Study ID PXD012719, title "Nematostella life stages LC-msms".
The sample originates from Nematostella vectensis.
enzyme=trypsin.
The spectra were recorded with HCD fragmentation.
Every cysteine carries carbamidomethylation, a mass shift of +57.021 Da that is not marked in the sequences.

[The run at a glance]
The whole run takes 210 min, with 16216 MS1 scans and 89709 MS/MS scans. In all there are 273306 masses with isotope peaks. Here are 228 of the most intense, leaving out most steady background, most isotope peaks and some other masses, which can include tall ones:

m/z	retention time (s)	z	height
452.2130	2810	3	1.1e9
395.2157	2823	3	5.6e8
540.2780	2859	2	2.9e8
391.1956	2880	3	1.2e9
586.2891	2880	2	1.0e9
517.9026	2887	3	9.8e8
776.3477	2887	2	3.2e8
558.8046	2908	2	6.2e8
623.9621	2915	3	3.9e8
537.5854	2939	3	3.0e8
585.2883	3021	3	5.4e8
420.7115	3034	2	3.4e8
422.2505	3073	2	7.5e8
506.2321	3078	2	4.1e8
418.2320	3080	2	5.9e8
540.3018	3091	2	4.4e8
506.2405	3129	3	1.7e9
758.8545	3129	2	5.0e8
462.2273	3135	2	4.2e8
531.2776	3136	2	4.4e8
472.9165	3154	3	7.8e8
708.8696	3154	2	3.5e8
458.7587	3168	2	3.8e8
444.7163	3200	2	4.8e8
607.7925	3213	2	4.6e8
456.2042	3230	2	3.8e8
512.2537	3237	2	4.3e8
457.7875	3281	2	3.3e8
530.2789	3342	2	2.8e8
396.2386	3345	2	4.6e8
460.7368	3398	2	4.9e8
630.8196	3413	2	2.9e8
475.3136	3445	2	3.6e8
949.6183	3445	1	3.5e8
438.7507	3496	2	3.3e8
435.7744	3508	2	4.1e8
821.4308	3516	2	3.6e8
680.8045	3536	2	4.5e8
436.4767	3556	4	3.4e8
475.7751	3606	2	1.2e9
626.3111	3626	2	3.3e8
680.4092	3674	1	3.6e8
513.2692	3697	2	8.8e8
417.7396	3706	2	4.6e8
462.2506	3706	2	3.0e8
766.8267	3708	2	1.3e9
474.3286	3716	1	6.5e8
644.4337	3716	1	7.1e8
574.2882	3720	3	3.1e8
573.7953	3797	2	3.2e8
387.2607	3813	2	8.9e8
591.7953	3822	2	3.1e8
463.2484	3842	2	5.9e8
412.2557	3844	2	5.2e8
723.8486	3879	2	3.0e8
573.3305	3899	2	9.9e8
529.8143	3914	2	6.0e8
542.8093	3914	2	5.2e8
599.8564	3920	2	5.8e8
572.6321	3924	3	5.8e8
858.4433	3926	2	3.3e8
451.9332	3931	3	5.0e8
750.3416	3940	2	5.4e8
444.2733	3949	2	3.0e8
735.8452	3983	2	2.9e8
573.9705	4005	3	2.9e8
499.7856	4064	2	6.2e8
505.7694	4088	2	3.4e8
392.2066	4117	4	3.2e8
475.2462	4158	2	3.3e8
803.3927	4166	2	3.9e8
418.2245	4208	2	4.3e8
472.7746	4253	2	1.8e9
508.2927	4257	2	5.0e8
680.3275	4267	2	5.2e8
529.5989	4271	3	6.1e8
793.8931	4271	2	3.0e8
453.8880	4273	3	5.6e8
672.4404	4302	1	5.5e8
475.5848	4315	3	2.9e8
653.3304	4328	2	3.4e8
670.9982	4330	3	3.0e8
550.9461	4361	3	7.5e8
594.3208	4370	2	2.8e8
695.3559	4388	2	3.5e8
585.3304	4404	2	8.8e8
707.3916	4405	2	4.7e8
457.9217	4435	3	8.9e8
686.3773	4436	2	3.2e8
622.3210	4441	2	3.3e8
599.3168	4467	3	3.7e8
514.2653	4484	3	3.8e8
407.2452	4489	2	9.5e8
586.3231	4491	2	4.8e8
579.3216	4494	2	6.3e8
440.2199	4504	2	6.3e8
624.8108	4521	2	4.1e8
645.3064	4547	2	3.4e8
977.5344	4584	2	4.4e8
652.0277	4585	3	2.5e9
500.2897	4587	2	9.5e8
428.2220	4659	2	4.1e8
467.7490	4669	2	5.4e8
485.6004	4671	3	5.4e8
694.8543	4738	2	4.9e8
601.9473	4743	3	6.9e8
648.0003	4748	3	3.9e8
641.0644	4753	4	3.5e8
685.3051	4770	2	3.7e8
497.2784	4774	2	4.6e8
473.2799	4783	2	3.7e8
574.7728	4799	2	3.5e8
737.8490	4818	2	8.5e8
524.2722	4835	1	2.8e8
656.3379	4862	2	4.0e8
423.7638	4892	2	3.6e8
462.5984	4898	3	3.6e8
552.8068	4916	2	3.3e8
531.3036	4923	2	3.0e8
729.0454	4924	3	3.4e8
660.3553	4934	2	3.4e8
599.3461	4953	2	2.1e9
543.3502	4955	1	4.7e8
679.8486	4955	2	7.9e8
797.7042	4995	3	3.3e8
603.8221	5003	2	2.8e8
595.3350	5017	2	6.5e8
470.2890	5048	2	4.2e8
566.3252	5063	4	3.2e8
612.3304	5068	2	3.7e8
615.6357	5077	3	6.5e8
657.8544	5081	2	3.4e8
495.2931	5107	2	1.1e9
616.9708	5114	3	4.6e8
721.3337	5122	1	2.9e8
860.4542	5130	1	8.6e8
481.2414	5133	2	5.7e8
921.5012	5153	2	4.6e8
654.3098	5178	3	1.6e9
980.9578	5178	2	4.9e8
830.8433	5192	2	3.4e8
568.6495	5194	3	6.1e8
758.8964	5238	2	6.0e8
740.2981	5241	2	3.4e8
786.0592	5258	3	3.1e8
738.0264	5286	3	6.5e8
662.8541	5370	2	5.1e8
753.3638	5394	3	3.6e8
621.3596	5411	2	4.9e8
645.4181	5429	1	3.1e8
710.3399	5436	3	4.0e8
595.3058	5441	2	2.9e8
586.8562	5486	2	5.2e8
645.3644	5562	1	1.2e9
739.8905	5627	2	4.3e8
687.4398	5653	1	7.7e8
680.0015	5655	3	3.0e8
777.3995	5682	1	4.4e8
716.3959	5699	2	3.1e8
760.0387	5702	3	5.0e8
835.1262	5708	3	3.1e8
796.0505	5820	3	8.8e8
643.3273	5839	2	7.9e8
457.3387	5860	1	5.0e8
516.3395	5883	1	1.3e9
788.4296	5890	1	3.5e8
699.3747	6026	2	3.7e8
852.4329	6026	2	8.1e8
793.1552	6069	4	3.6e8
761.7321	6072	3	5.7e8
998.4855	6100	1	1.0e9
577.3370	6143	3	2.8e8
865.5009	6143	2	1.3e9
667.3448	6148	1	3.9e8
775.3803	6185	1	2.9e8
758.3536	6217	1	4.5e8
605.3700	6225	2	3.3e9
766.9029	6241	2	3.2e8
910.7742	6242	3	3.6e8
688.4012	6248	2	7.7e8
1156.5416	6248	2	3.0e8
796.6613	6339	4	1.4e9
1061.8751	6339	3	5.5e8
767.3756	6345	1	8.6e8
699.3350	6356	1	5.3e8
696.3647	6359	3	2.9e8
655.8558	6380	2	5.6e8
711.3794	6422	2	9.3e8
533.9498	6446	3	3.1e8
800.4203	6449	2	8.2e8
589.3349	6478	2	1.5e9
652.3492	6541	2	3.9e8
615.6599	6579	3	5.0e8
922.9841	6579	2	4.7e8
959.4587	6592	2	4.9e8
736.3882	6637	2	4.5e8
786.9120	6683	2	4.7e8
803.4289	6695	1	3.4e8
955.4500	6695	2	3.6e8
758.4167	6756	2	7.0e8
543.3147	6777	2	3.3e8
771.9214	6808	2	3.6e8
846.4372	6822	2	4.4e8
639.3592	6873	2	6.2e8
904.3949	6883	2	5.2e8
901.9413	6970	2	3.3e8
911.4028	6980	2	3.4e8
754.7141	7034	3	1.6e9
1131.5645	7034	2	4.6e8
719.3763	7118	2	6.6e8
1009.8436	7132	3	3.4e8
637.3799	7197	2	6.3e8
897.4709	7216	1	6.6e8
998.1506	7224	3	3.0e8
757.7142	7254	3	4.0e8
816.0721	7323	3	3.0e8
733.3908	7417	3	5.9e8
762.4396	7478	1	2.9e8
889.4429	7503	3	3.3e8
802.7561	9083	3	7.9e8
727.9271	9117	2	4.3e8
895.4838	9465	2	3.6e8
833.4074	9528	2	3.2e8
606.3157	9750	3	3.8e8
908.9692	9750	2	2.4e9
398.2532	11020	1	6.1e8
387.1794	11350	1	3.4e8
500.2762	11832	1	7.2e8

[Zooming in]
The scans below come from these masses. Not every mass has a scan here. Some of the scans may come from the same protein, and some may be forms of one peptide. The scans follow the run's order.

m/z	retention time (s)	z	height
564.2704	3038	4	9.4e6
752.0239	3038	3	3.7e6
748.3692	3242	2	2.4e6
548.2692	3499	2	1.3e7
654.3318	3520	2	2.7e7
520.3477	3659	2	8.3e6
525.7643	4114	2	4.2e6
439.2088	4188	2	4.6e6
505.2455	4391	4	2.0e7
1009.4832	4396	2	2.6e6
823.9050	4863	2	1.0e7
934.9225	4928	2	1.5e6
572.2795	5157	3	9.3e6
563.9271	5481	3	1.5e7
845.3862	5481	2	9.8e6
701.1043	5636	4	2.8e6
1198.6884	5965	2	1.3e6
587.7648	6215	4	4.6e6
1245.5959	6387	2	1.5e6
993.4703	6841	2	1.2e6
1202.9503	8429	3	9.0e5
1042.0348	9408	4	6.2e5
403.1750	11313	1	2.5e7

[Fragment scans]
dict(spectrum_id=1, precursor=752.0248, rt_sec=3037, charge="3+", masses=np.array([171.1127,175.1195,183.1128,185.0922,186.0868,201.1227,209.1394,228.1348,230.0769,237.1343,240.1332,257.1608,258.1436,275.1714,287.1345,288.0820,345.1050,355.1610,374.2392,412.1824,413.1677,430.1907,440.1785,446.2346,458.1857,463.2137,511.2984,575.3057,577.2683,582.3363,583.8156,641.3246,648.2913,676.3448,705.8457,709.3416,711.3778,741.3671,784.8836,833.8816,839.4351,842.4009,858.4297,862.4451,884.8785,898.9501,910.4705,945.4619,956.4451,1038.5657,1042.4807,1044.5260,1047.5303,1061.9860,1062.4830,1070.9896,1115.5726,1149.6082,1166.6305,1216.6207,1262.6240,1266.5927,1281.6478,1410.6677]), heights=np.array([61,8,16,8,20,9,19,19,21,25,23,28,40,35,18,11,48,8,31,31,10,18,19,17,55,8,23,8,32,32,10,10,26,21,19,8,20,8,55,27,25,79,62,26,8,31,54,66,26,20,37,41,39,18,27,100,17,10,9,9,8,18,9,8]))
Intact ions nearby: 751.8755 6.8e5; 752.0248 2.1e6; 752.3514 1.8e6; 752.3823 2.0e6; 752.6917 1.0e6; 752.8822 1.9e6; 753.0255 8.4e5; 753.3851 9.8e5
Possible peptides:
1) IGGDDIDSAEDQKAQEAHVQK, near certain
Protein: Sodium/calcium exchanger membrane region domain-containing protein (NEMVEDRAFT_v1g214543, A7SMH8)
Explained peaks: 1070.9896 -> y20++, 842.4009 -> y15++, 171.1127 -> b2, 784.8836 -> y14++, 458.1857 -> b5, 910.4705 -> y8, 345.1050 -> internal-GGDD, 258.1436 -> y2-NH3, 1042.4807 -> y19++, 275.1714 -> y2, 582.3363 -> y5, 898.9501 -> y16++, 374.2392 -> y3, 257.1608 -> y2-H2O, 833.8816 -> y15-NH3++, 1062.4830 -> y20-NH3++, 956.4451 -> y17++, 839.4351 -> y7, 237.1343 -> internal-HV, 511.2984 -> y4, 230.0769 -> internal-GGD, 1038.5657 -> y9, 711.3778 -> y6, 228.1348 -> b3, 440.1785 -> b5-H2O, 705.8457 -> y12++, 209.1394 -> internal-HV-CO, 430.1907 -> a5, 1061.9860 -> y20-H2O++, 288.0820 -> internal-GDD, 583.8156 -> y10++, 641.3246 -> y11++, 1149.6082 -> y10-NH3, 1166.6305 -> y10, 1281.6478 -> y11, 741.3671 -> y13++, 575.3057 -> y10-NH3++

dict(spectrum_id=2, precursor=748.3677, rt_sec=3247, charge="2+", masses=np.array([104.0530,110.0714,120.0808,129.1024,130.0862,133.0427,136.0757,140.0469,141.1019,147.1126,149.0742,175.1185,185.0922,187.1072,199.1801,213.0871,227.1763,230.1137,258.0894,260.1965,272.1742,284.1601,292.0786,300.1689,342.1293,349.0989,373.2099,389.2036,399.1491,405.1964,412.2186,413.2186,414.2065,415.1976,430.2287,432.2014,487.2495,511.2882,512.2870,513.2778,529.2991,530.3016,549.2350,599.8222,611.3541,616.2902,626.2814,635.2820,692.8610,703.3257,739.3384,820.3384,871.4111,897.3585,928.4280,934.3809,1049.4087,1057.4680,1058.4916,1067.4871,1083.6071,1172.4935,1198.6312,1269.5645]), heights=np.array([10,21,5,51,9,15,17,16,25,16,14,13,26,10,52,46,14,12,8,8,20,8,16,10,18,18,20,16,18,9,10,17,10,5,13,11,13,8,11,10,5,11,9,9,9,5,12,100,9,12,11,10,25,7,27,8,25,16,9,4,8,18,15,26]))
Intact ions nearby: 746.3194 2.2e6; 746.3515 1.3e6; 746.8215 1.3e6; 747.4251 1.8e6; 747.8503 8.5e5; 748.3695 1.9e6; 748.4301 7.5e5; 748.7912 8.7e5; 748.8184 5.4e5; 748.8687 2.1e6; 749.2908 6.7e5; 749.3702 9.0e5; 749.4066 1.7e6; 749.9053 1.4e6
Possible peptides:
1) IIPDEGPASENPEK, near certain
Protein: 2-oxoglutarate dehydrogenase complex component E1 (NEMVEDRAFT_v1g189628, A7SGK7)
Explained peaks: 635.2820 -> y12++, 199.1801 -> a2, 129.1024 -> y1-H2O, 928.4280 -> y9, 1269.5645 -> y12, 871.4111 -> y8, 373.2099 -> y3, 399.1491 -> internal-PDEG, 342.1293 -> internal-PDE, 1172.4935 -> y11, 147.1126 -> y1, 1057.4680 -> y10, 227.1763 -> b2, 487.2495 -> y4, 703.3257 -> y6, 626.2814 -> y12-H2O++, 130.0862 -> y1-NH3, 616.2902 -> y5

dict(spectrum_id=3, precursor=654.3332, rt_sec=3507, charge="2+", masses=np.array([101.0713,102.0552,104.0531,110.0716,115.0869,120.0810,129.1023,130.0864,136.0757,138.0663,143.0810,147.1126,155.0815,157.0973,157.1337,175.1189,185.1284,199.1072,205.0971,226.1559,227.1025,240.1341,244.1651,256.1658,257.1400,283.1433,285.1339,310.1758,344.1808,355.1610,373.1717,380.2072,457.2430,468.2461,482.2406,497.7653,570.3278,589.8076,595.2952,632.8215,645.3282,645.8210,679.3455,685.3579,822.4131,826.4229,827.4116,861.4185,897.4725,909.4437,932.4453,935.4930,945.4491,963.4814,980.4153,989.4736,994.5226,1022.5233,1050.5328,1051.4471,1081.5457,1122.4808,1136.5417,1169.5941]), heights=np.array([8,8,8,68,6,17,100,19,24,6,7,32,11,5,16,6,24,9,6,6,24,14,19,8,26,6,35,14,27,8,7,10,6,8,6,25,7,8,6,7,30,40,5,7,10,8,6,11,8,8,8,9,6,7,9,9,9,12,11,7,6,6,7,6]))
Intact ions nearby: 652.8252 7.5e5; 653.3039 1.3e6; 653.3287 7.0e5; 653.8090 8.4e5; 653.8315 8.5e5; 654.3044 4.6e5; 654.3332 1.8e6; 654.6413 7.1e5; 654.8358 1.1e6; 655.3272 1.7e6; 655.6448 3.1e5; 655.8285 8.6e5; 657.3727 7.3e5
Possible peptides:
1) EKDLHDIFYK, near certain
Protein: RRM domain-containing protein (NEMVEDRAFT_v1g202761, A7RVI6)
Explained peaks: 129.1023 -> y1-H2O, 110.0716 -> immonium H, 645.8210 -> parent-NH3++, 147.1126 -> y1, 645.3282 -> parent-H2O++, 136.0757 -> immonium Y, 130.0864 -> y1-NH3, 120.0810 -> immonium F, 240.1341 -> b2-H2O, 310.1758 -> y2, 1050.5328 -> y8, 822.4131 -> y6, 935.4930 -> y7, 355.1610 -> b3-H2O, 589.8076 -> y9++, 468.2461 -> y7++, 102.0552 -> a1, 685.3579 -> y5, 373.1717 -> b3, 570.3278 -> y4, 457.2430 -> y3

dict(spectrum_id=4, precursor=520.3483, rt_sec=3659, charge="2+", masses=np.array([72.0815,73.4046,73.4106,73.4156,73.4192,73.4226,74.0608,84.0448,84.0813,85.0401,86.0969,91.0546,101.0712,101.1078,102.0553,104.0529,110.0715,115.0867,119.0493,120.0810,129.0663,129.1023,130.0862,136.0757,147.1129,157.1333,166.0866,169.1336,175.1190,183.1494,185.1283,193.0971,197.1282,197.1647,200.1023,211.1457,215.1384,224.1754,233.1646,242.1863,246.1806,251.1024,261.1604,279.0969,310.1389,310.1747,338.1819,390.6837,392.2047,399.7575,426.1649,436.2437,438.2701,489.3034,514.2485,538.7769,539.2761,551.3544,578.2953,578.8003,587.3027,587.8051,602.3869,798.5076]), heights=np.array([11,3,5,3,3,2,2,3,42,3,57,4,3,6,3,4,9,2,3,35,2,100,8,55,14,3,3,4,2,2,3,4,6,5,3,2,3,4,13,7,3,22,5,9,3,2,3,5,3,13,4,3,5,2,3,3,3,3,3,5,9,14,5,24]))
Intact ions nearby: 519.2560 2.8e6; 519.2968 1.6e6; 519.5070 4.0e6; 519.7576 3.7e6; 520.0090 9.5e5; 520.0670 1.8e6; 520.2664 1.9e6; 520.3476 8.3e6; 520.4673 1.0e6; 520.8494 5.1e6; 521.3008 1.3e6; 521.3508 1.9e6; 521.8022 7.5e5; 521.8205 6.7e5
Possible peptides:
1) KLPVLQITK, near certain
Protein: Uncharacterized protein (NEMVEDRAFT_v1g233699, A7SXL2)
Explained peaks: 129.1023 -> y1-H2O, 86.0969 -> immonium L/I, 84.0813 -> immonium K-NH3, 798.5076 -> y7, 147.1129 -> y1, 399.7575 -> y7++, 72.0815 -> immonium V, 130.0862 -> y1-NH3, 242.1863 -> b2, 101.1078 -> a1, 602.3869 -> y5, 438.2701 -> internal-PVLQ, 224.1754 -> b2-H2O, 551.3544 -> internal-PVLQI, 101.0712 -> immonium Q, 84.0448 -> immonium Q-NH3, 489.3034 -> y4, 74.0608 -> immonium T, 211.1457 -> b4-NH3++

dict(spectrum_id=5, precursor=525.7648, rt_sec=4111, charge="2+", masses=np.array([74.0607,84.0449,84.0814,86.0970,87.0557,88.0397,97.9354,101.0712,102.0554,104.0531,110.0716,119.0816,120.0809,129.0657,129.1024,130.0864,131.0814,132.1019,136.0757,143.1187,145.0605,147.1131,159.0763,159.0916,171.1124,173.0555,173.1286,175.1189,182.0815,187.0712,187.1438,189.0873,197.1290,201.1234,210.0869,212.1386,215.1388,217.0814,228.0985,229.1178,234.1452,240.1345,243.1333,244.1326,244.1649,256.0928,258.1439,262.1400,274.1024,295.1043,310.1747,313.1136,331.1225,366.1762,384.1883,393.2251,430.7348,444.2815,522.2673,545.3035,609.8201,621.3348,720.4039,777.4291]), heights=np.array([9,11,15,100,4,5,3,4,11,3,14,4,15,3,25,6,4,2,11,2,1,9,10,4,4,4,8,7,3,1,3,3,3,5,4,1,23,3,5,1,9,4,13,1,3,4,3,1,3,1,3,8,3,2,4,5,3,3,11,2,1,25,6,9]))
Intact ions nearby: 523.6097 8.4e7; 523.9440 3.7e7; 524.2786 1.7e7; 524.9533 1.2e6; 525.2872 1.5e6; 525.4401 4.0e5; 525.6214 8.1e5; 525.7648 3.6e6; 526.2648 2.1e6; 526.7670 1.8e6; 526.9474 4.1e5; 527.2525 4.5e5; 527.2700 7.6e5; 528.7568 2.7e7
Possible peptides:
1) DGTGVVEFAR, near certain
Protein: RRM domain-containing protein (NEMVEDRAFT_v1g202761, A7RVI6)
Explained peaks: 621.3348 -> y5, 120.0809 -> immonium F, 522.2673 -> y4, 84.0449 -> immonium E-H2O, 102.0554 -> immonium E, 74.0607 -> immonium T, 777.4291 -> y7, 313.1136 -> b4-H2O, 175.1189 -> y1, 720.4039 -> y6, 393.2251 -> y3, 88.0397 -> a1, 256.0928 -> b3-H2O, 240.1345 -> internal-TGV-H2O, 173.0555 -> b2, 258.1439 -> internal-TGV, 274.1024 -> b3, 430.7348 -> y8-H2O++, 331.1225 -> b4, 145.0605 -> a2

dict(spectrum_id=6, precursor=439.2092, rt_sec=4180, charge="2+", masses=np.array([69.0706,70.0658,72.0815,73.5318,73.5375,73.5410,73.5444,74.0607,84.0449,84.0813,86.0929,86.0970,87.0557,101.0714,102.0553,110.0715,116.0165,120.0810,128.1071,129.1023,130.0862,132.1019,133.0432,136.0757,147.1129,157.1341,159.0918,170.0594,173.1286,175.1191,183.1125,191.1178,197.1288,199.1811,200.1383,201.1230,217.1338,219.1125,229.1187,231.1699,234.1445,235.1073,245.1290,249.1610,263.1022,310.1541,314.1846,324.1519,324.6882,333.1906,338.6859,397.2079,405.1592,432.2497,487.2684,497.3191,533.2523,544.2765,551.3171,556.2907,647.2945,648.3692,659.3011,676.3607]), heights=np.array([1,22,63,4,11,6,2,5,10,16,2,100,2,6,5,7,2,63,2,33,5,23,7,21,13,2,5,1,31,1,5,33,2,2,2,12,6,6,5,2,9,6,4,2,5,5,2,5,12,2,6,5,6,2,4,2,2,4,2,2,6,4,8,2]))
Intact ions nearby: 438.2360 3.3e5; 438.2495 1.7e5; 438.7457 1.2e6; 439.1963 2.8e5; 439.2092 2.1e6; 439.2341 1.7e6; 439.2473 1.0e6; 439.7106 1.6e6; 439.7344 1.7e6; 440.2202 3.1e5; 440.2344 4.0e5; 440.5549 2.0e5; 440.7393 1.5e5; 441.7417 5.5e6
Possible peptides:
1) AFDFYSK, near certain
Protein: UspA domain-containing protein (NEMVEDRAFT_v1g246422, A7SNQ4)
Explained peaks: 120.0810 -> immonium F, 129.1023 -> y1-H2O, 191.1178 -> a2, 136.0757 -> immonium Y, 84.0813 -> immonium K-NH3, 147.1129 -> y1, 234.1445 -> y2, 659.3011 -> y5, 219.1125 -> b2, 130.0862 -> y1-NH3, 397.2079 -> y3, 544.2765 -> y4

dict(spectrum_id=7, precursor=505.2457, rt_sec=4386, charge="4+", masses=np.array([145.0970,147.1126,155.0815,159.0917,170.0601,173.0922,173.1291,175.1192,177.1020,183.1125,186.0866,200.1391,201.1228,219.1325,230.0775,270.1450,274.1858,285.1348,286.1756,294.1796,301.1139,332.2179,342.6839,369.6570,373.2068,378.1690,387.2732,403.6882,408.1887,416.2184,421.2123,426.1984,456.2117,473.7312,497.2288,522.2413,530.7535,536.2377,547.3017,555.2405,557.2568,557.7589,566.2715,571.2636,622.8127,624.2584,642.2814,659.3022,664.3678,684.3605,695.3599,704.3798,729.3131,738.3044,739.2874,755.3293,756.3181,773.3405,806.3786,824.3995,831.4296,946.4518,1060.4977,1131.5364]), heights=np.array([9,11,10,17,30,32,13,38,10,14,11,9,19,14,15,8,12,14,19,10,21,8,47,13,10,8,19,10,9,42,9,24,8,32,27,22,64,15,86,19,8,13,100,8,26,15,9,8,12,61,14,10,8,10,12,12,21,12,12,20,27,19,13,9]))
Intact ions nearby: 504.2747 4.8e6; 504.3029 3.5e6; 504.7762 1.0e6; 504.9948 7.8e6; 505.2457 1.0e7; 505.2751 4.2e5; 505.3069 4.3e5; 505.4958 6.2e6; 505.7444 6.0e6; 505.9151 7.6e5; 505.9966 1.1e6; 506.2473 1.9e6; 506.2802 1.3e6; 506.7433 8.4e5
Possible peptides:
1) QAKDESNLANN[+0.9840]FHCLVR with an M+1 precursor, very likely
Protein: Uncharacterized protein (NEMVEDRAFT_v1g233699, A7SXL2)
Explained peaks: 566.2715 -> y9++, 547.3017 -> y4, 530.7535 -> y8++, 684.3605 -> y5, 342.6839 -> y5++, 416.2184 -> y6++, 175.1192 -> y1, 473.7312 -> y7++, 831.4296 -> y6, 622.8127 -> y10++, 426.1984 -> b4-NH3, 522.2413 -> y8-NH3++, 301.1139 -> internal-ANN[+0.9840], 756.3181 -> b7-NH3, 387.2732 -> y3, 555.2405 -> b5-NH3, 946.4518 -> y7, 230.0775 -> internal-NN[+0.9840], 285.1348 -> internal-FH, 557.7589 -> y9-NH3++, 1060.4977 -> y8, 755.3293 -> b7-H2O, 274.1858 -> y2, 773.3405 -> b7, 186.0866 -> internal-AN, 200.1391 -> internal-AK, 1131.5364 -> y9, 659.3022 -> b6, 378.1690 -> b7-H2O++

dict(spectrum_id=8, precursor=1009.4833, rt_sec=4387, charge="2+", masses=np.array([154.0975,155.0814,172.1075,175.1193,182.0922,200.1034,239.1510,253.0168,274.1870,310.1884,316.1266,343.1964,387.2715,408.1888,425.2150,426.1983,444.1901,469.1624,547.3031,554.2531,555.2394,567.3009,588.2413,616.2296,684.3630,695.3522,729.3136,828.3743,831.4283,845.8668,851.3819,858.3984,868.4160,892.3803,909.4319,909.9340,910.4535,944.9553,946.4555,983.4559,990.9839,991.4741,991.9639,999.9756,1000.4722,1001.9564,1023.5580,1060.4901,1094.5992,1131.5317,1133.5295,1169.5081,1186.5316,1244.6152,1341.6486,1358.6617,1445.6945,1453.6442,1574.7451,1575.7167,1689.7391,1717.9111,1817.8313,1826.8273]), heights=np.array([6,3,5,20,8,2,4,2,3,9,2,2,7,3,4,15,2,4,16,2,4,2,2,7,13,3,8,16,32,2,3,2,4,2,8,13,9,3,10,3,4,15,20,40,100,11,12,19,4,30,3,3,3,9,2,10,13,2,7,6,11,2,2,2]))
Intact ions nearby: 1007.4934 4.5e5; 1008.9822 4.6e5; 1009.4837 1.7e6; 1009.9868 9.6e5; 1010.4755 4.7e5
Possible peptides:
1) QAKDESNLANN[+0.9840]FHCLVR with an M+1 precursor, very likely
Protein: Uncharacterized protein (NEMVEDRAFT_v1g233699, A7SXL2)
Explained peaks: 1000.4722 -> parent-NH3++, 999.9756 -> parent-H2O++, 831.4283 -> y6, 1131.5317 -> y9, 175.1193 -> y1, 1060.4901 -> y8, 547.3031 -> y4, 426.1983 -> b4-NH3, 684.3630 -> y5, 909.9340 -> y15++ iso1, 1445.6945 -> y12, 1689.7391 -> y14, 1358.6617 -> y11, 946.4555 -> y7, 310.1884 -> b3-H2O, 1244.6152 -> y10, 182.0922 -> b2-H2O, 909.4319 -> y15++, 1574.7451 -> y13, 387.2715 -> y3, 172.1075 -> a2, 868.4160 -> b8-H2O, 425.2150 -> b4-H2O, 555.2394 -> b5-NH3, 274.1870 -> y2, 1186.5316 -> b11, 1169.5081 -> b11-NH3, 944.9553 -> y16++, 1453.6442 -> b13-NH3, 1341.6486 -> y11-NH3, 200.1034 -> b2, 1817.8313 -> y15, 554.2531 -> b5-H2O

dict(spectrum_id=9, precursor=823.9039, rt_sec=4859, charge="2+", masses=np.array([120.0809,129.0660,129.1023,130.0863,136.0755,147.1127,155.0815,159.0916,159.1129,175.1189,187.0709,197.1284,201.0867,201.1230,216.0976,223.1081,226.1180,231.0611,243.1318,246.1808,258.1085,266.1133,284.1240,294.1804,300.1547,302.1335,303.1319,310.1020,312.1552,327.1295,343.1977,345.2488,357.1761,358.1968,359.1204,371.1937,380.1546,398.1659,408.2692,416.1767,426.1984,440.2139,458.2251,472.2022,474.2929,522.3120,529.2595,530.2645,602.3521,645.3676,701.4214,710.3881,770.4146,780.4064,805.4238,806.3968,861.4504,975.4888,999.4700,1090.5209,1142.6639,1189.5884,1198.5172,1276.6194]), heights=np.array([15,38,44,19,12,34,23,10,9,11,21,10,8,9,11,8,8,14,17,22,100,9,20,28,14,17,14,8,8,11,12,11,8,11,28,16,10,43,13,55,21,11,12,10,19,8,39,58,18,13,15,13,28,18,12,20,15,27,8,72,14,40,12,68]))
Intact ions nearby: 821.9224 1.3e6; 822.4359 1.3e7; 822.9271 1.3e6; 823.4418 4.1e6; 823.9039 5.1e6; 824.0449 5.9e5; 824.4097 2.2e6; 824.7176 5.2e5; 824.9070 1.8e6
Possible peptides:
1) AGELSVDNCVQEVVK, near certain
Protein: Uncharacterized protein (NEMVEDRAFT_v1g231946, A7RKZ0)
Explained peaks: 258.1085 -> b3, 1090.5209 -> y9, 1276.6194 -> y11, 416.1767 -> internal-SVDN, 129.1023 -> y1-H2O, 1189.5884 -> y10, 129.0660 -> b2, 147.1127 -> y1, 975.4888 -> y8, 246.1808 -> y2, 284.1240 -> internal-SVD-H2O, 130.0863 -> y1-NH3, 474.2929 -> y4, 602.3521 -> y5, 302.1335 -> internal-SVD, 371.1937 -> b4, 861.4504 -> y7, 701.4214 -> y6, 300.1547 -> internal-GEL, 343.1977 -> a4, 458.2251 -> b5, 345.2488 -> y3, 440.2139 -> b5-H2O, 357.1761 -> internal-VQE

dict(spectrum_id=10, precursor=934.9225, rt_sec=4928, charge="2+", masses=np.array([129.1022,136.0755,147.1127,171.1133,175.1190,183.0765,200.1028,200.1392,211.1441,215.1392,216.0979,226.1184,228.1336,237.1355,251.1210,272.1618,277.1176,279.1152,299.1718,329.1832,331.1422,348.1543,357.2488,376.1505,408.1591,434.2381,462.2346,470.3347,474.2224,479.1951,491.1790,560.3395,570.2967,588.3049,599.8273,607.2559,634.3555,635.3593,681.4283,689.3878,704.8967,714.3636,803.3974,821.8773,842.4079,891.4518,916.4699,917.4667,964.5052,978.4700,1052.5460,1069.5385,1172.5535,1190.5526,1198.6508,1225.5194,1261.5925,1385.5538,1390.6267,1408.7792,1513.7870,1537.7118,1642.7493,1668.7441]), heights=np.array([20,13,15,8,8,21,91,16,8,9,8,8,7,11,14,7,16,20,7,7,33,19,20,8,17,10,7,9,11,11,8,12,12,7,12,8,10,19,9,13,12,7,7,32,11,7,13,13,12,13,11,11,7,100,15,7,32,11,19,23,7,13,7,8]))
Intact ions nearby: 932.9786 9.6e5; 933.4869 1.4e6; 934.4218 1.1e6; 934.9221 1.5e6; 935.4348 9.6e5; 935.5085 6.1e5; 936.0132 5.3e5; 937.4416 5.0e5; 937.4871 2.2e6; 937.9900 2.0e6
Possible peptides: no confident match

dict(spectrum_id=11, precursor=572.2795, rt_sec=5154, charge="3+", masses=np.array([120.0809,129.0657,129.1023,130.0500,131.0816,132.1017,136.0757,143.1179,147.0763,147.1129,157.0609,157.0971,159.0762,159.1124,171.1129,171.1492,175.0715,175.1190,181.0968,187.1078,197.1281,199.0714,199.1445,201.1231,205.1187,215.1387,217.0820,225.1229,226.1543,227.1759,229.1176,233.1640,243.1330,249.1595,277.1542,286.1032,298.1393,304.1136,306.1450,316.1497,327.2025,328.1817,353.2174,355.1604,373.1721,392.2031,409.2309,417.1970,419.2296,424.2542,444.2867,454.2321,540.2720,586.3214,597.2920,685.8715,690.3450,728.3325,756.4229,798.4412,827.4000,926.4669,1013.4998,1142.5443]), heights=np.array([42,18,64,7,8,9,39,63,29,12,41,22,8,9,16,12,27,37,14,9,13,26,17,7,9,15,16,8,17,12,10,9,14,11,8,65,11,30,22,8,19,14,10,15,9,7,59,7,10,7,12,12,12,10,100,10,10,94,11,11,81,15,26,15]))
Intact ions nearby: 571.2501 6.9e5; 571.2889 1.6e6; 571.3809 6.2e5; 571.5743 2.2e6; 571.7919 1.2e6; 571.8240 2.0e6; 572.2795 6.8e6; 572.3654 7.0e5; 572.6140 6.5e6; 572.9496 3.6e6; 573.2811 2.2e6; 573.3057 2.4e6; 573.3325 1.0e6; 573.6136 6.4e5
Possible peptides:
1) SSELGVESVVMGMPHR, near certain
Protein: 2-oxoglutarate dehydrogenase complex component E1 (NEMVEDRAFT_v1g189628, A7SGK7)
Explained peaks: 597.2920 -> y5, 728.3325 -> y6, 827.4000 -> y7, 286.1032 -> b3-H2O, 129.1023 -> internal-GV-CO, 143.1179 -> internal-LG-CO, 409.2309 -> y3, 157.0609 -> b2-H2O, 175.1190 -> y1, 304.1136 -> b3, 147.0763 -> a2, 175.0715 -> b2, 1013.4998 -> y9, 199.0714 -> internal-SE-H2O, 157.0971 -> internal-GV, 199.1445 -> internal-VV, 171.1129 -> internal-LG, 217.0820 -> internal-SE, 1142.5443 -> y10, 215.1387 -> internal-EL-CO, 926.4669 -> y8, 243.1330 -> internal-EL, 171.1492 -> internal-VV-CO, 540.2720 -> y4, 298.1393 -> internal-VES-H2O, 229.1176 -> internal-VE, 187.1078 -> internal-SV, 159.1124 -> internal-SV-CO, 205.1187 -> y3++, 373.1721 -> internal-GVES, 225.1229 -> internal-EL-H2O, 316.1497 -> internal-VES, 392.2031 -> y3-NH3, 201.1231 -> internal-VE-CO, 417.1970 -> b4

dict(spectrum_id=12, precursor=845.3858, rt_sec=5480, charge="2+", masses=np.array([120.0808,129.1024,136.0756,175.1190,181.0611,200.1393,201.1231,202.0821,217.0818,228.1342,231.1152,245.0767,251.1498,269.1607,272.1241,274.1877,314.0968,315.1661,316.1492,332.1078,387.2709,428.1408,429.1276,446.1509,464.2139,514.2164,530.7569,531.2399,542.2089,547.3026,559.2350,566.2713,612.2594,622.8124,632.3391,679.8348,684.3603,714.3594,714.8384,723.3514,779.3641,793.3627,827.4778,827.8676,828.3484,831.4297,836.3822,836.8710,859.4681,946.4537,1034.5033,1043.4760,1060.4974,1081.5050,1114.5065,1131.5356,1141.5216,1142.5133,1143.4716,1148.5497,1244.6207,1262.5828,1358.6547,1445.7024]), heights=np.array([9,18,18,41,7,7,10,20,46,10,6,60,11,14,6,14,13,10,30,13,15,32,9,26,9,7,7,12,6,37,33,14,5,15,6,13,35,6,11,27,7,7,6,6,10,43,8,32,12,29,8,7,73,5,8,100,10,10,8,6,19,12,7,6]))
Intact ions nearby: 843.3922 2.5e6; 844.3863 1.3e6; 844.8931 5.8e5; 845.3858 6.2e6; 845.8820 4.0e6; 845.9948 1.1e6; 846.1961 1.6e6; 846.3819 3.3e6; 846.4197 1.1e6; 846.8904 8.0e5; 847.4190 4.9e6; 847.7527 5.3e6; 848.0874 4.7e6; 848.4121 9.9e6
Possible peptides:
1) DESNLANN[+0.9840]FHCLVR, near certain
Protein: Uncharacterized protein (NEMVEDRAFT_v1g233699, A7SXL2)
Explained peaks: 1131.5356 -> y9, 1060.4974 -> y8, 245.0767 -> b2, 217.0818 -> a2, 831.4297 -> y6, 175.1190 -> y1, 547.3026 -> y4, 684.3603 -> y5, 559.2350 -> b5, 836.8710 -> parent-NH3++, 428.1408 -> b4-H2O, 946.4537 -> y7, 723.3514 -> y12++, 446.1509 -> b4, 202.0821 -> internal-SN, 1244.6207 -> y10, 622.8124 -> y10++, 387.2709 -> y3, 274.1877 -> y2, 566.2713 -> y9++, 332.1078 -> b3, 679.8348 -> y11++, 314.0968 -> b3-H2O, 531.2399 -> a5, 714.8384 -> y12-NH3++, 315.1661 -> internal-SNL, 228.1342 -> internal-NL, 120.0808 -> immonium F, 429.1276 -> b4-NH3, 836.3822 -> parent-H2O++, 1143.4716 -> b10, 1114.5065 -> y9-NH3, 1358.6547 -> y11, 1043.4760 -> y8-NH3, 779.3641 -> y13-NH3++, 530.7569 -> y8++, 200.1393 -> internal-NL-CO, 542.2089 -> b5-NH3, 1445.7024 -> y12, 612.2594 -> b6-H2O

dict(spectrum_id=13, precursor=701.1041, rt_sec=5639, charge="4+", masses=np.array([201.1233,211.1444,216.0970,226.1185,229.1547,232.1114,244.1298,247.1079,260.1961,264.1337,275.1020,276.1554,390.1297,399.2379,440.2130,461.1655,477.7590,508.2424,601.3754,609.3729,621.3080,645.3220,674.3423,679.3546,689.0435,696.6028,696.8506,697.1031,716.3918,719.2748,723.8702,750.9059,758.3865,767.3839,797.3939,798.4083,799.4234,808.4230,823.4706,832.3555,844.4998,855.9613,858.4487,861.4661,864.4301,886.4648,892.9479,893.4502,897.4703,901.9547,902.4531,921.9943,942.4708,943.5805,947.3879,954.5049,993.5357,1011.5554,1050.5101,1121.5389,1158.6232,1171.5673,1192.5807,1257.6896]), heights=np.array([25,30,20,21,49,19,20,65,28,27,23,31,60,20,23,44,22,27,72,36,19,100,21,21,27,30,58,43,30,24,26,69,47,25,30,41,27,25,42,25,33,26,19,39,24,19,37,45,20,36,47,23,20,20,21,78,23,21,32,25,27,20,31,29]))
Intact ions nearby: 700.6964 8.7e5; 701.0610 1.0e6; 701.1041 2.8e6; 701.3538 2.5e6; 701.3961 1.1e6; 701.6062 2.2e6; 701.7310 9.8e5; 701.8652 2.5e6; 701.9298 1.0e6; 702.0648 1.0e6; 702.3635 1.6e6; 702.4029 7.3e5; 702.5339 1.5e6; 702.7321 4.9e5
Possible peptides: not identified

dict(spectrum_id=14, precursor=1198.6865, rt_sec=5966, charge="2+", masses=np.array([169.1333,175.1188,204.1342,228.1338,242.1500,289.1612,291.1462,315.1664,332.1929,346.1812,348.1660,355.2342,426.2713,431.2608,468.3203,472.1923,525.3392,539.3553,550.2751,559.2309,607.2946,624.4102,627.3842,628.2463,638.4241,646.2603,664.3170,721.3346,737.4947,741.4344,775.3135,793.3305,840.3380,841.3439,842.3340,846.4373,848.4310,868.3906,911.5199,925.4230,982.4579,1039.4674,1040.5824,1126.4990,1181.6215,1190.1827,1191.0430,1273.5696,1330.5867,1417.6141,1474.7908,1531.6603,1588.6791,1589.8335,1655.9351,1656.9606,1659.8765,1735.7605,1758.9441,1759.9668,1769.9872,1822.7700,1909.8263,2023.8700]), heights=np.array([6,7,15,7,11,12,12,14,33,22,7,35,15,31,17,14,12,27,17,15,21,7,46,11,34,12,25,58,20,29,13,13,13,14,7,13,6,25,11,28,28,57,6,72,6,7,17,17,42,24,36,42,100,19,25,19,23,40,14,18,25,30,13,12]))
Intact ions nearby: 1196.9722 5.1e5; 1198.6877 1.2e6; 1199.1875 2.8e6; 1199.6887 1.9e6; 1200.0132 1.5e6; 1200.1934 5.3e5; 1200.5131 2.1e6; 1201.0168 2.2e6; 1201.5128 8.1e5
Possible peptides:
1) IIQLAVVANPSHLEAVNPVVQGK, near certain
Protein: 2-oxoglutarate dehydrogenase complex component E1 (NEMVEDRAFT_v1g189628, A7SGK7)
Explained peaks: 627.3842 -> y6, 1474.7908 -> y14, 355.2342 -> b3, 638.4241 -> b6, 332.1929 -> y3, 431.2608 -> y4, 741.4344 -> y7, 539.3553 -> b5, 1769.9872 -> b17, 1655.9351 -> b16, 1659.8765 -> y16, 737.4947 -> b7, 468.3203 -> b4, 204.1342 -> y2, 426.2713 -> internal-IQLA, 315.1664 -> y3-NH3, 1758.9441 -> y17, 911.5199 -> y9, 1190.1827 -> parent-NH3++, 1040.5824 -> y10

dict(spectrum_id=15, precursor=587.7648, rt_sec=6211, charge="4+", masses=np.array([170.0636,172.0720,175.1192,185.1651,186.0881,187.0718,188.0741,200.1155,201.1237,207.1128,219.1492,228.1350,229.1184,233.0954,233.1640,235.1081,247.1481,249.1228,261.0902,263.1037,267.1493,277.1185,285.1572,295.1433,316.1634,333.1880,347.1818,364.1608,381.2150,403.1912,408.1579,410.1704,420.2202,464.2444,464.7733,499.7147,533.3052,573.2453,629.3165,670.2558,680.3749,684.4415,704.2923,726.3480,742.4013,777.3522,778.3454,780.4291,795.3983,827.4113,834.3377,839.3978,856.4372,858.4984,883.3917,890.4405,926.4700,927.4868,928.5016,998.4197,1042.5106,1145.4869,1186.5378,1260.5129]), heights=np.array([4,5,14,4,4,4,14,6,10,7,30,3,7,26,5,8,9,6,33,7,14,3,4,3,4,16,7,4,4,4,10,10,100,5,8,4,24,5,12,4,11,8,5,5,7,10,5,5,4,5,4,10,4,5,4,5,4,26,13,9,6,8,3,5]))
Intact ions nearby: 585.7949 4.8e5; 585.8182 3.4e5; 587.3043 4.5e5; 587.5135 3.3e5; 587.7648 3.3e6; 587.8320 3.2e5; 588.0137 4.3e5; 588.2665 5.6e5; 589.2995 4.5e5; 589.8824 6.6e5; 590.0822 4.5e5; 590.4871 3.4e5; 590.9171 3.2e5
Possible peptides:
1) MEFFDPEHKEDFDFISGTR with an M+1 precursor, near certain
Protein: Uncharacterized protein (NEMVEDRAFT_v1g231946, A7RKZ0)
Explained peaks: 420.2202 -> y4, 261.0902 -> b2, 233.0954 -> a2, 533.3052 -> y5, 333.1880 -> y3, 267.1493 -> internal-FF-CO, 175.1192 -> y1, 680.3749 -> y6, 201.1237 -> internal-IS, 839.3978 -> y14++, 408.1579 -> b3, 410.1704 -> internal-FFD, 235.1081 -> internal-FD-CO, 263.1037 -> internal-FD, 249.1228 -> internal-EF-CO, 726.3480 -> y12++, 834.3377 -> b13++, 795.3983 -> y7, 316.1634 -> y3-NH3, 403.1912 -> y4-NH3, 364.1608 -> internal-PEH, 670.2558 -> b5, 1186.5378 -> y10, 295.1433 -> internal-FF, 277.1185 -> internal-EF

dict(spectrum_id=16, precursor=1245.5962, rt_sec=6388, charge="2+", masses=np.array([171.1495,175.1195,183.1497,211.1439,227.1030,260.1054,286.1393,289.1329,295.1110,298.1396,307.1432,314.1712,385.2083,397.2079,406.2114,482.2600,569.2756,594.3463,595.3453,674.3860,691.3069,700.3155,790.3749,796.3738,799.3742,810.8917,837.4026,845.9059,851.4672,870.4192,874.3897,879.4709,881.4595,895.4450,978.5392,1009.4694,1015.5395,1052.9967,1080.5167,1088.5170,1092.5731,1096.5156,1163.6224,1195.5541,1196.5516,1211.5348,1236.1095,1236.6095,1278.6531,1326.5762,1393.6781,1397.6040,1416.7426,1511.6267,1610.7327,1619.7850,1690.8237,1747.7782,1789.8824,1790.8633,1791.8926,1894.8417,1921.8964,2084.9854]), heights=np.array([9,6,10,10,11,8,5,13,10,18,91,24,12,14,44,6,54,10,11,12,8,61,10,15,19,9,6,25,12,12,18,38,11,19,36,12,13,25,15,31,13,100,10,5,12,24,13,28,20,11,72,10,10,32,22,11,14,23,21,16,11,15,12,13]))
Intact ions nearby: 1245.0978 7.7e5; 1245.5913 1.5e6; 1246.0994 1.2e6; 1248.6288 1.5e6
Possible peptides:
1) VVDAPIFHVNADDPEAVMYVCK with an M+1 precursor, near certain
Protein: 2-oxoglutarate dehydrogenase complex component E1 (NEMVEDRAFT_v1g189628, A7SGK7)
Explained peaks: 1096.5156 -> y9, 307.1432 -> y2, 1393.6781 -> b13, 700.3155 -> y5, 569.2756 -> y4, 406.2114 -> y3, 879.4709 -> b8, 978.5392 -> b9, 1088.5170 -> y19++, 845.9059 -> b16++, 1052.9967 -> y18++, 1211.5348 -> y10, 314.1712 -> b3, 1747.7782 -> y15, 1610.7327 -> y14, 1789.8824 -> b17, 1278.6531 -> b12, 799.3742 -> y6, 895.4450 -> b17++, 874.3897 -> y15++, 298.1396 -> internal-PEA, 1894.8417 -> y16, 397.2079 -> internal-DAPI, 1690.8237 -> b16, 1092.5731 -> b10, 289.1329 -> y2-H2O, 385.2083 -> b4, 870.4192 -> y7, 1619.7850 -> b15, 227.1030 -> internal-PE, 1326.5762 -> y11, 595.3453 -> b6, 1163.6224 -> b11, 211.1439 -> internal-PI, 1397.6040 -> y12, 295.1110 -> internal-MY, 183.1497 -> internal-PI-CO, 171.1495 -> a2, 260.1054 -> internal-VC, 691.3069 -> internal-PEAVMY, 482.2600 -> b5, 837.4026 -> b16-NH3++, 1195.5541 -> y21++, 286.1393 -> internal-VDA

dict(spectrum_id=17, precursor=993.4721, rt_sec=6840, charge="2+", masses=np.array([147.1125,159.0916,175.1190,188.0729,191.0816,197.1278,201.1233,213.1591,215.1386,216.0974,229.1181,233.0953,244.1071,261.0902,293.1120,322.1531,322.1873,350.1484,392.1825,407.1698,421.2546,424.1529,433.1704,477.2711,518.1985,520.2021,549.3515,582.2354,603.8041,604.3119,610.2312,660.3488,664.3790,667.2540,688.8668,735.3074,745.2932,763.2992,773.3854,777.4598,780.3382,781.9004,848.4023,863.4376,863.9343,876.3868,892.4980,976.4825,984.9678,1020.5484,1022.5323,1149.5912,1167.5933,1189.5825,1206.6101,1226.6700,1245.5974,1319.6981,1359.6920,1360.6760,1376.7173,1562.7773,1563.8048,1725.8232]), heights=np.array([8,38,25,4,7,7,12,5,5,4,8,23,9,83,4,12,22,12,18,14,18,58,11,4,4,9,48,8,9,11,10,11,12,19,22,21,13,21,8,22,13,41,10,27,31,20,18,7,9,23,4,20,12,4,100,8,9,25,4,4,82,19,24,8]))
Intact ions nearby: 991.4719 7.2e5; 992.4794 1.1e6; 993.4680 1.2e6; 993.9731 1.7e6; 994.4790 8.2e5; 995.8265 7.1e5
Possible peptides:
1) MEYWGLGEQDLDKVFR, near certain
Protein: 2-oxoglutarate dehydrogenase complex component E1 (NEMVEDRAFT_v1g189628, A7SGK7)
Explained peaks: 1206.6101 -> y10, 261.0902 -> b2, 1376.7173 -> y12, 424.1529 -> b3, 549.3515 -> y4, 781.9004 -> y13++, 159.0916 -> immonium W, 863.9343 -> y14++ iso1, 863.4376 -> y14++, 1319.6981 -> y11, 175.1190 -> y1, 1020.5484 -> y8, 233.0953 -> a2, 322.1873 -> y2, 777.4598 -> y6, 688.8668 -> y12++, 1149.5912 -> y9, 667.2540 -> b5, 1562.7773 -> y13, 421.2546 -> y3, 892.4980 -> y7, 407.1698 -> internal-YWG, 780.3382 -> b6, 664.3790 -> y5, 322.1531 -> internal-YW-CO, 350.1484 -> internal-YW, 201.1233 -> internal-DL-CO, 660.3488 -> y11++, 610.2312 -> b4, 984.9678 -> parent-NH3++, 244.1071 -> internal-WG, 603.8041 -> y10++, 773.3854 -> y13-NH3++, 582.2354 -> a4, 229.1181 -> internal-DL, 1359.6920 -> y12-NH3, 1189.5825 -> y10-NH3, 293.1120 -> internal-EY

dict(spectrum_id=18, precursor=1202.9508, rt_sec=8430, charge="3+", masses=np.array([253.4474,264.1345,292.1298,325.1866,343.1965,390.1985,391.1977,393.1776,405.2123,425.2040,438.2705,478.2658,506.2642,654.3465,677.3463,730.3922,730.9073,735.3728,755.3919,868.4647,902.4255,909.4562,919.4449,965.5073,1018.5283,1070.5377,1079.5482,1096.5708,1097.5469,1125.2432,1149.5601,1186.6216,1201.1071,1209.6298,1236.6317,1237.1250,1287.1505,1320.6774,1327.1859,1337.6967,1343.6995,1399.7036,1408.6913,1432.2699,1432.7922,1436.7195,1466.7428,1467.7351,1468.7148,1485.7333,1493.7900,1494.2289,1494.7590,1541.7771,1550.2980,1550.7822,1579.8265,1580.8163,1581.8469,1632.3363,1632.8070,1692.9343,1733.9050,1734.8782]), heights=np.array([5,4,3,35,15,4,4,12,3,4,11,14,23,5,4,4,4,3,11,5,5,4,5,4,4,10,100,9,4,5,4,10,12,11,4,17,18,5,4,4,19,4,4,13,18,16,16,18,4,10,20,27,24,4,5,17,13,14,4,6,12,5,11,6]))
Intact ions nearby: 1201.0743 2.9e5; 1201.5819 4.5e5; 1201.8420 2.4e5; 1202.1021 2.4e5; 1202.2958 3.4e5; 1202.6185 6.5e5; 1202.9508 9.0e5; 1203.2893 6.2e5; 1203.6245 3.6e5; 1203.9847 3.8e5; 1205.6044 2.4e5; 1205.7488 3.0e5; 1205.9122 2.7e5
Possible peptides:
1) ITQYLNGELTASLEDYTLLEQLNNLTTDKYK with an M+2 precursor, toss-up
2) ITQYLN[+0.9840]GELTASLEDYTLLEQLNNLTTDKYK with an M+1 precursor, toss-up
Protein: Biogenesis of lysosome-related organelles complex 1 subunit 2 (bloc1s2, A7RZS0)
Explained peaks for the first candidate: 1079.5482 -> y9-NH3, 325.1866 -> b3-H2O, 506.2642 -> b4, 1343.6995 -> y23++, 1287.1505 -> y22++, 1467.7351 -> y12 iso1, 1237.1250 -> y21++ iso1, 1436.7195 -> y25++, 1466.7428 -> y12, 343.1965 -> b3, 1580.8163 -> y13 iso1, 478.2658 -> a4, 1579.8265 -> y13, 393.1776 -> internal-TQY, 1201.1071 -> y20++, 438.2705 -> y3, 755.3919 -> y6, 1209.6298 -> y10, 1186.6216 -> b11-H2O, 1096.5708 -> y9, 1550.2980 -> y27++, 868.4647 -> y7, 902.4255 -> b8-NH3, 1692.9343 -> y14, 654.3465 -> y5, 1320.6774 -> y11-NH3, 919.4449 -> b8, 1541.7771 -> y27-NH3++, 965.5073 -> y8-NH3, 391.1977 -> internal-YLN, 1337.6967 -> y11, 264.1345 -> internal-QY-CO, 1399.7036 -> y24-NH3++, 1236.6317 -> y21++, 405.2123 -> internal-QYL, 292.1298 -> internal-QY

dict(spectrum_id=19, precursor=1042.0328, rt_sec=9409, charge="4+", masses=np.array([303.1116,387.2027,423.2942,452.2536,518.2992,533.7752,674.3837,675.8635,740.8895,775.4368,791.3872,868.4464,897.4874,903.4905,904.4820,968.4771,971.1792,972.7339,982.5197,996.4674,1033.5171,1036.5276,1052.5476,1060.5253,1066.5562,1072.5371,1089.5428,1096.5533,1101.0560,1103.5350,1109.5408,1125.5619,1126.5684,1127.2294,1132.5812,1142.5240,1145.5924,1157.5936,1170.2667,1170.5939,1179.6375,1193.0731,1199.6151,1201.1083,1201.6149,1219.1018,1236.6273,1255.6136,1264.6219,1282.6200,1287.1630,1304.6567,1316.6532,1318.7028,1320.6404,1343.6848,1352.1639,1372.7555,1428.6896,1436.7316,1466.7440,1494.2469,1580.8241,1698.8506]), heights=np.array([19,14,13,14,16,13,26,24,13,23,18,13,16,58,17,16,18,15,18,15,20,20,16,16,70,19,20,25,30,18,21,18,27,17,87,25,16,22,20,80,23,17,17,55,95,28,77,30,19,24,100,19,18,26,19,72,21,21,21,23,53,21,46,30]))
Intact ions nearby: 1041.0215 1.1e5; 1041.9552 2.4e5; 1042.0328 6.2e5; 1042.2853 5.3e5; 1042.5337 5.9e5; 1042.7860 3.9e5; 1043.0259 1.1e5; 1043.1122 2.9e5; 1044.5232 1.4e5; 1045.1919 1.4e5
Possible peptides:
1) VAFDKITQYLNGELTASLEDYTLLEQLNNLTTDKYK, near certain
Protein: Biogenesis of lysosome-related organelles complex 1 subunit 2 (bloc1s2, A7RZS0)
Explained peaks: 1287.1630 -> y22++, 1201.6149 -> y20++ iso1, 1236.6273 -> y21++, 1343.6848 -> y23++, 1066.5562 -> b9, 903.4905 -> b8, 1201.1083 -> y20++, 1466.7440 -> y12, 1101.0560 -> y18++, 674.3837 -> b6, 1096.5533 -> y9, 675.8635 -> b12++, 1179.6375 -> b10, 1436.7316 -> y25++, 775.4368 -> b7, 1157.5936 -> y19++, 1036.5276 -> y17++, 982.5197 -> y8, 897.4874 -> y15++, 452.2536 -> b8++, 533.7752 -> b9++

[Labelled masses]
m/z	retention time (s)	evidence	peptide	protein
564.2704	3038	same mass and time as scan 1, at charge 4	IGGDDIDSAEDQKAQEAHVQK	Sodium/calcium exchanger membrane region domain-containing protein (A7SMH8)
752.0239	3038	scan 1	IGGDDIDSAEDQKAQEAHVQK	Sodium/calcium exchanger membrane region domain-containing protein (A7SMH8)
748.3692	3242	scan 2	IIPDEGPASENPEK	2-oxoglutarate dehydrogenase complex component E1 (A7SGK7)
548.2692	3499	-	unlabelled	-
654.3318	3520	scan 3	EKDLHDIFYK	RRM domain-containing protein (A7RVI6)
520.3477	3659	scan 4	KLPVLQITK	Uncharacterized protein (A7SXL2)
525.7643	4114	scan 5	DGTGVVEFAR	RRM domain-containing protein (A7RVI6)
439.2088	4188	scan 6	AFDFYSK	UspA domain-containing protein (A7SNQ4)
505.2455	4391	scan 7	QAKDESNLANN[+0.9840]FHCLVR with an M+1 precursor	Uncharacterized protein (A7SXL2)
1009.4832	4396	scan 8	QAKDESNLANN[+0.9840]FHCLVR with an M+1 precursor	Uncharacterized protein (A7SXL2)
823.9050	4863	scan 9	AGELSVDNCVQEVVK	Uncharacterized protein (A7RKZ0)
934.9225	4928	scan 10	unlabelled	-
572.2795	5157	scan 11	SSELGVESVVMGMPHR	2-oxoglutarate dehydrogenase complex component E1 (A7SGK7)
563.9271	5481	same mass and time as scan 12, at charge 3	DESNLANN[+0.9840]FHCLVR	Uncharacterized protein (A7SXL2)
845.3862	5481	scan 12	DESNLANN[+0.9840]FHCLVR	Uncharacterized protein (A7SXL2)
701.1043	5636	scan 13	unlabelled	-
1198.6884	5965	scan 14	IIQLAVVANPSHLEAVNPVVQGK	2-oxoglutarate dehydrogenase complex component E1 (A7SGK7)
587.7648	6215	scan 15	MEFFDPEHKEDFDFISGTR with an M+1 precursor	Uncharacterized protein (A7RKZ0)
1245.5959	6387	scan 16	VVDAPIFHVNADDPEAVMYVCK with an M+1 precursor	2-oxoglutarate dehydrogenase complex component E1 (A7SGK7)
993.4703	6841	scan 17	MEYWGLGEQDLDKVFR	2-oxoglutarate dehydrogenase complex component E1 (A7SGK7)
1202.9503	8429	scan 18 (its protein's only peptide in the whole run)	ITQYLNGELTASLEDYTLLEQLNNLTTDKYK with an M+2 precursor (uncertain)	bloc1s2 (rests on one peptide)
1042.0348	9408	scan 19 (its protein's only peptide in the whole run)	VAFDKITQYLNGELTASLEDYTLLEQLNNLTTDKYK	bloc1s2 (rests on one peptide)
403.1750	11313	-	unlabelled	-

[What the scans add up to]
- Scans 2, 11, 14, 16 and 17: 5 peptides of 2-oxoglutarate dehydrogenase complex component E1 (NEMVEDRAFT_v1g189628, A7SGK7). These scans cover residues 105-120, 231-246, 299-321, 401-422 and 816-829 of its 947 residues.
- Scans 3 and 5: 2 peptides of RRM domain-containing protein (NEMVEDRAFT_v1g202761, A7RVI6). These scans cover residues 22-31 and 130-139 of its 223 residues.
- Scans 4, 7, 8 and 12: 3 peptides of Uncharacterized protein (NEMVEDRAFT_v1g233699, A7SXL2). These scans cover residues 158-166 and 194-210 of its 228 residues.
- Scans 9 and 15: 2 peptides of Uncharacterized protein (NEMVEDRAFT_v1g231946, A7RKZ0). These scans cover residues 196-210 and 546-564 of its 597 residues.
- Scans 18 and 19: 2 peptides of Biogenesis of lysosome-related organelles complex 1 subunit 2 (bloc1s2, A7RZS0). These scans cover residues 72-107 of its 171 residues.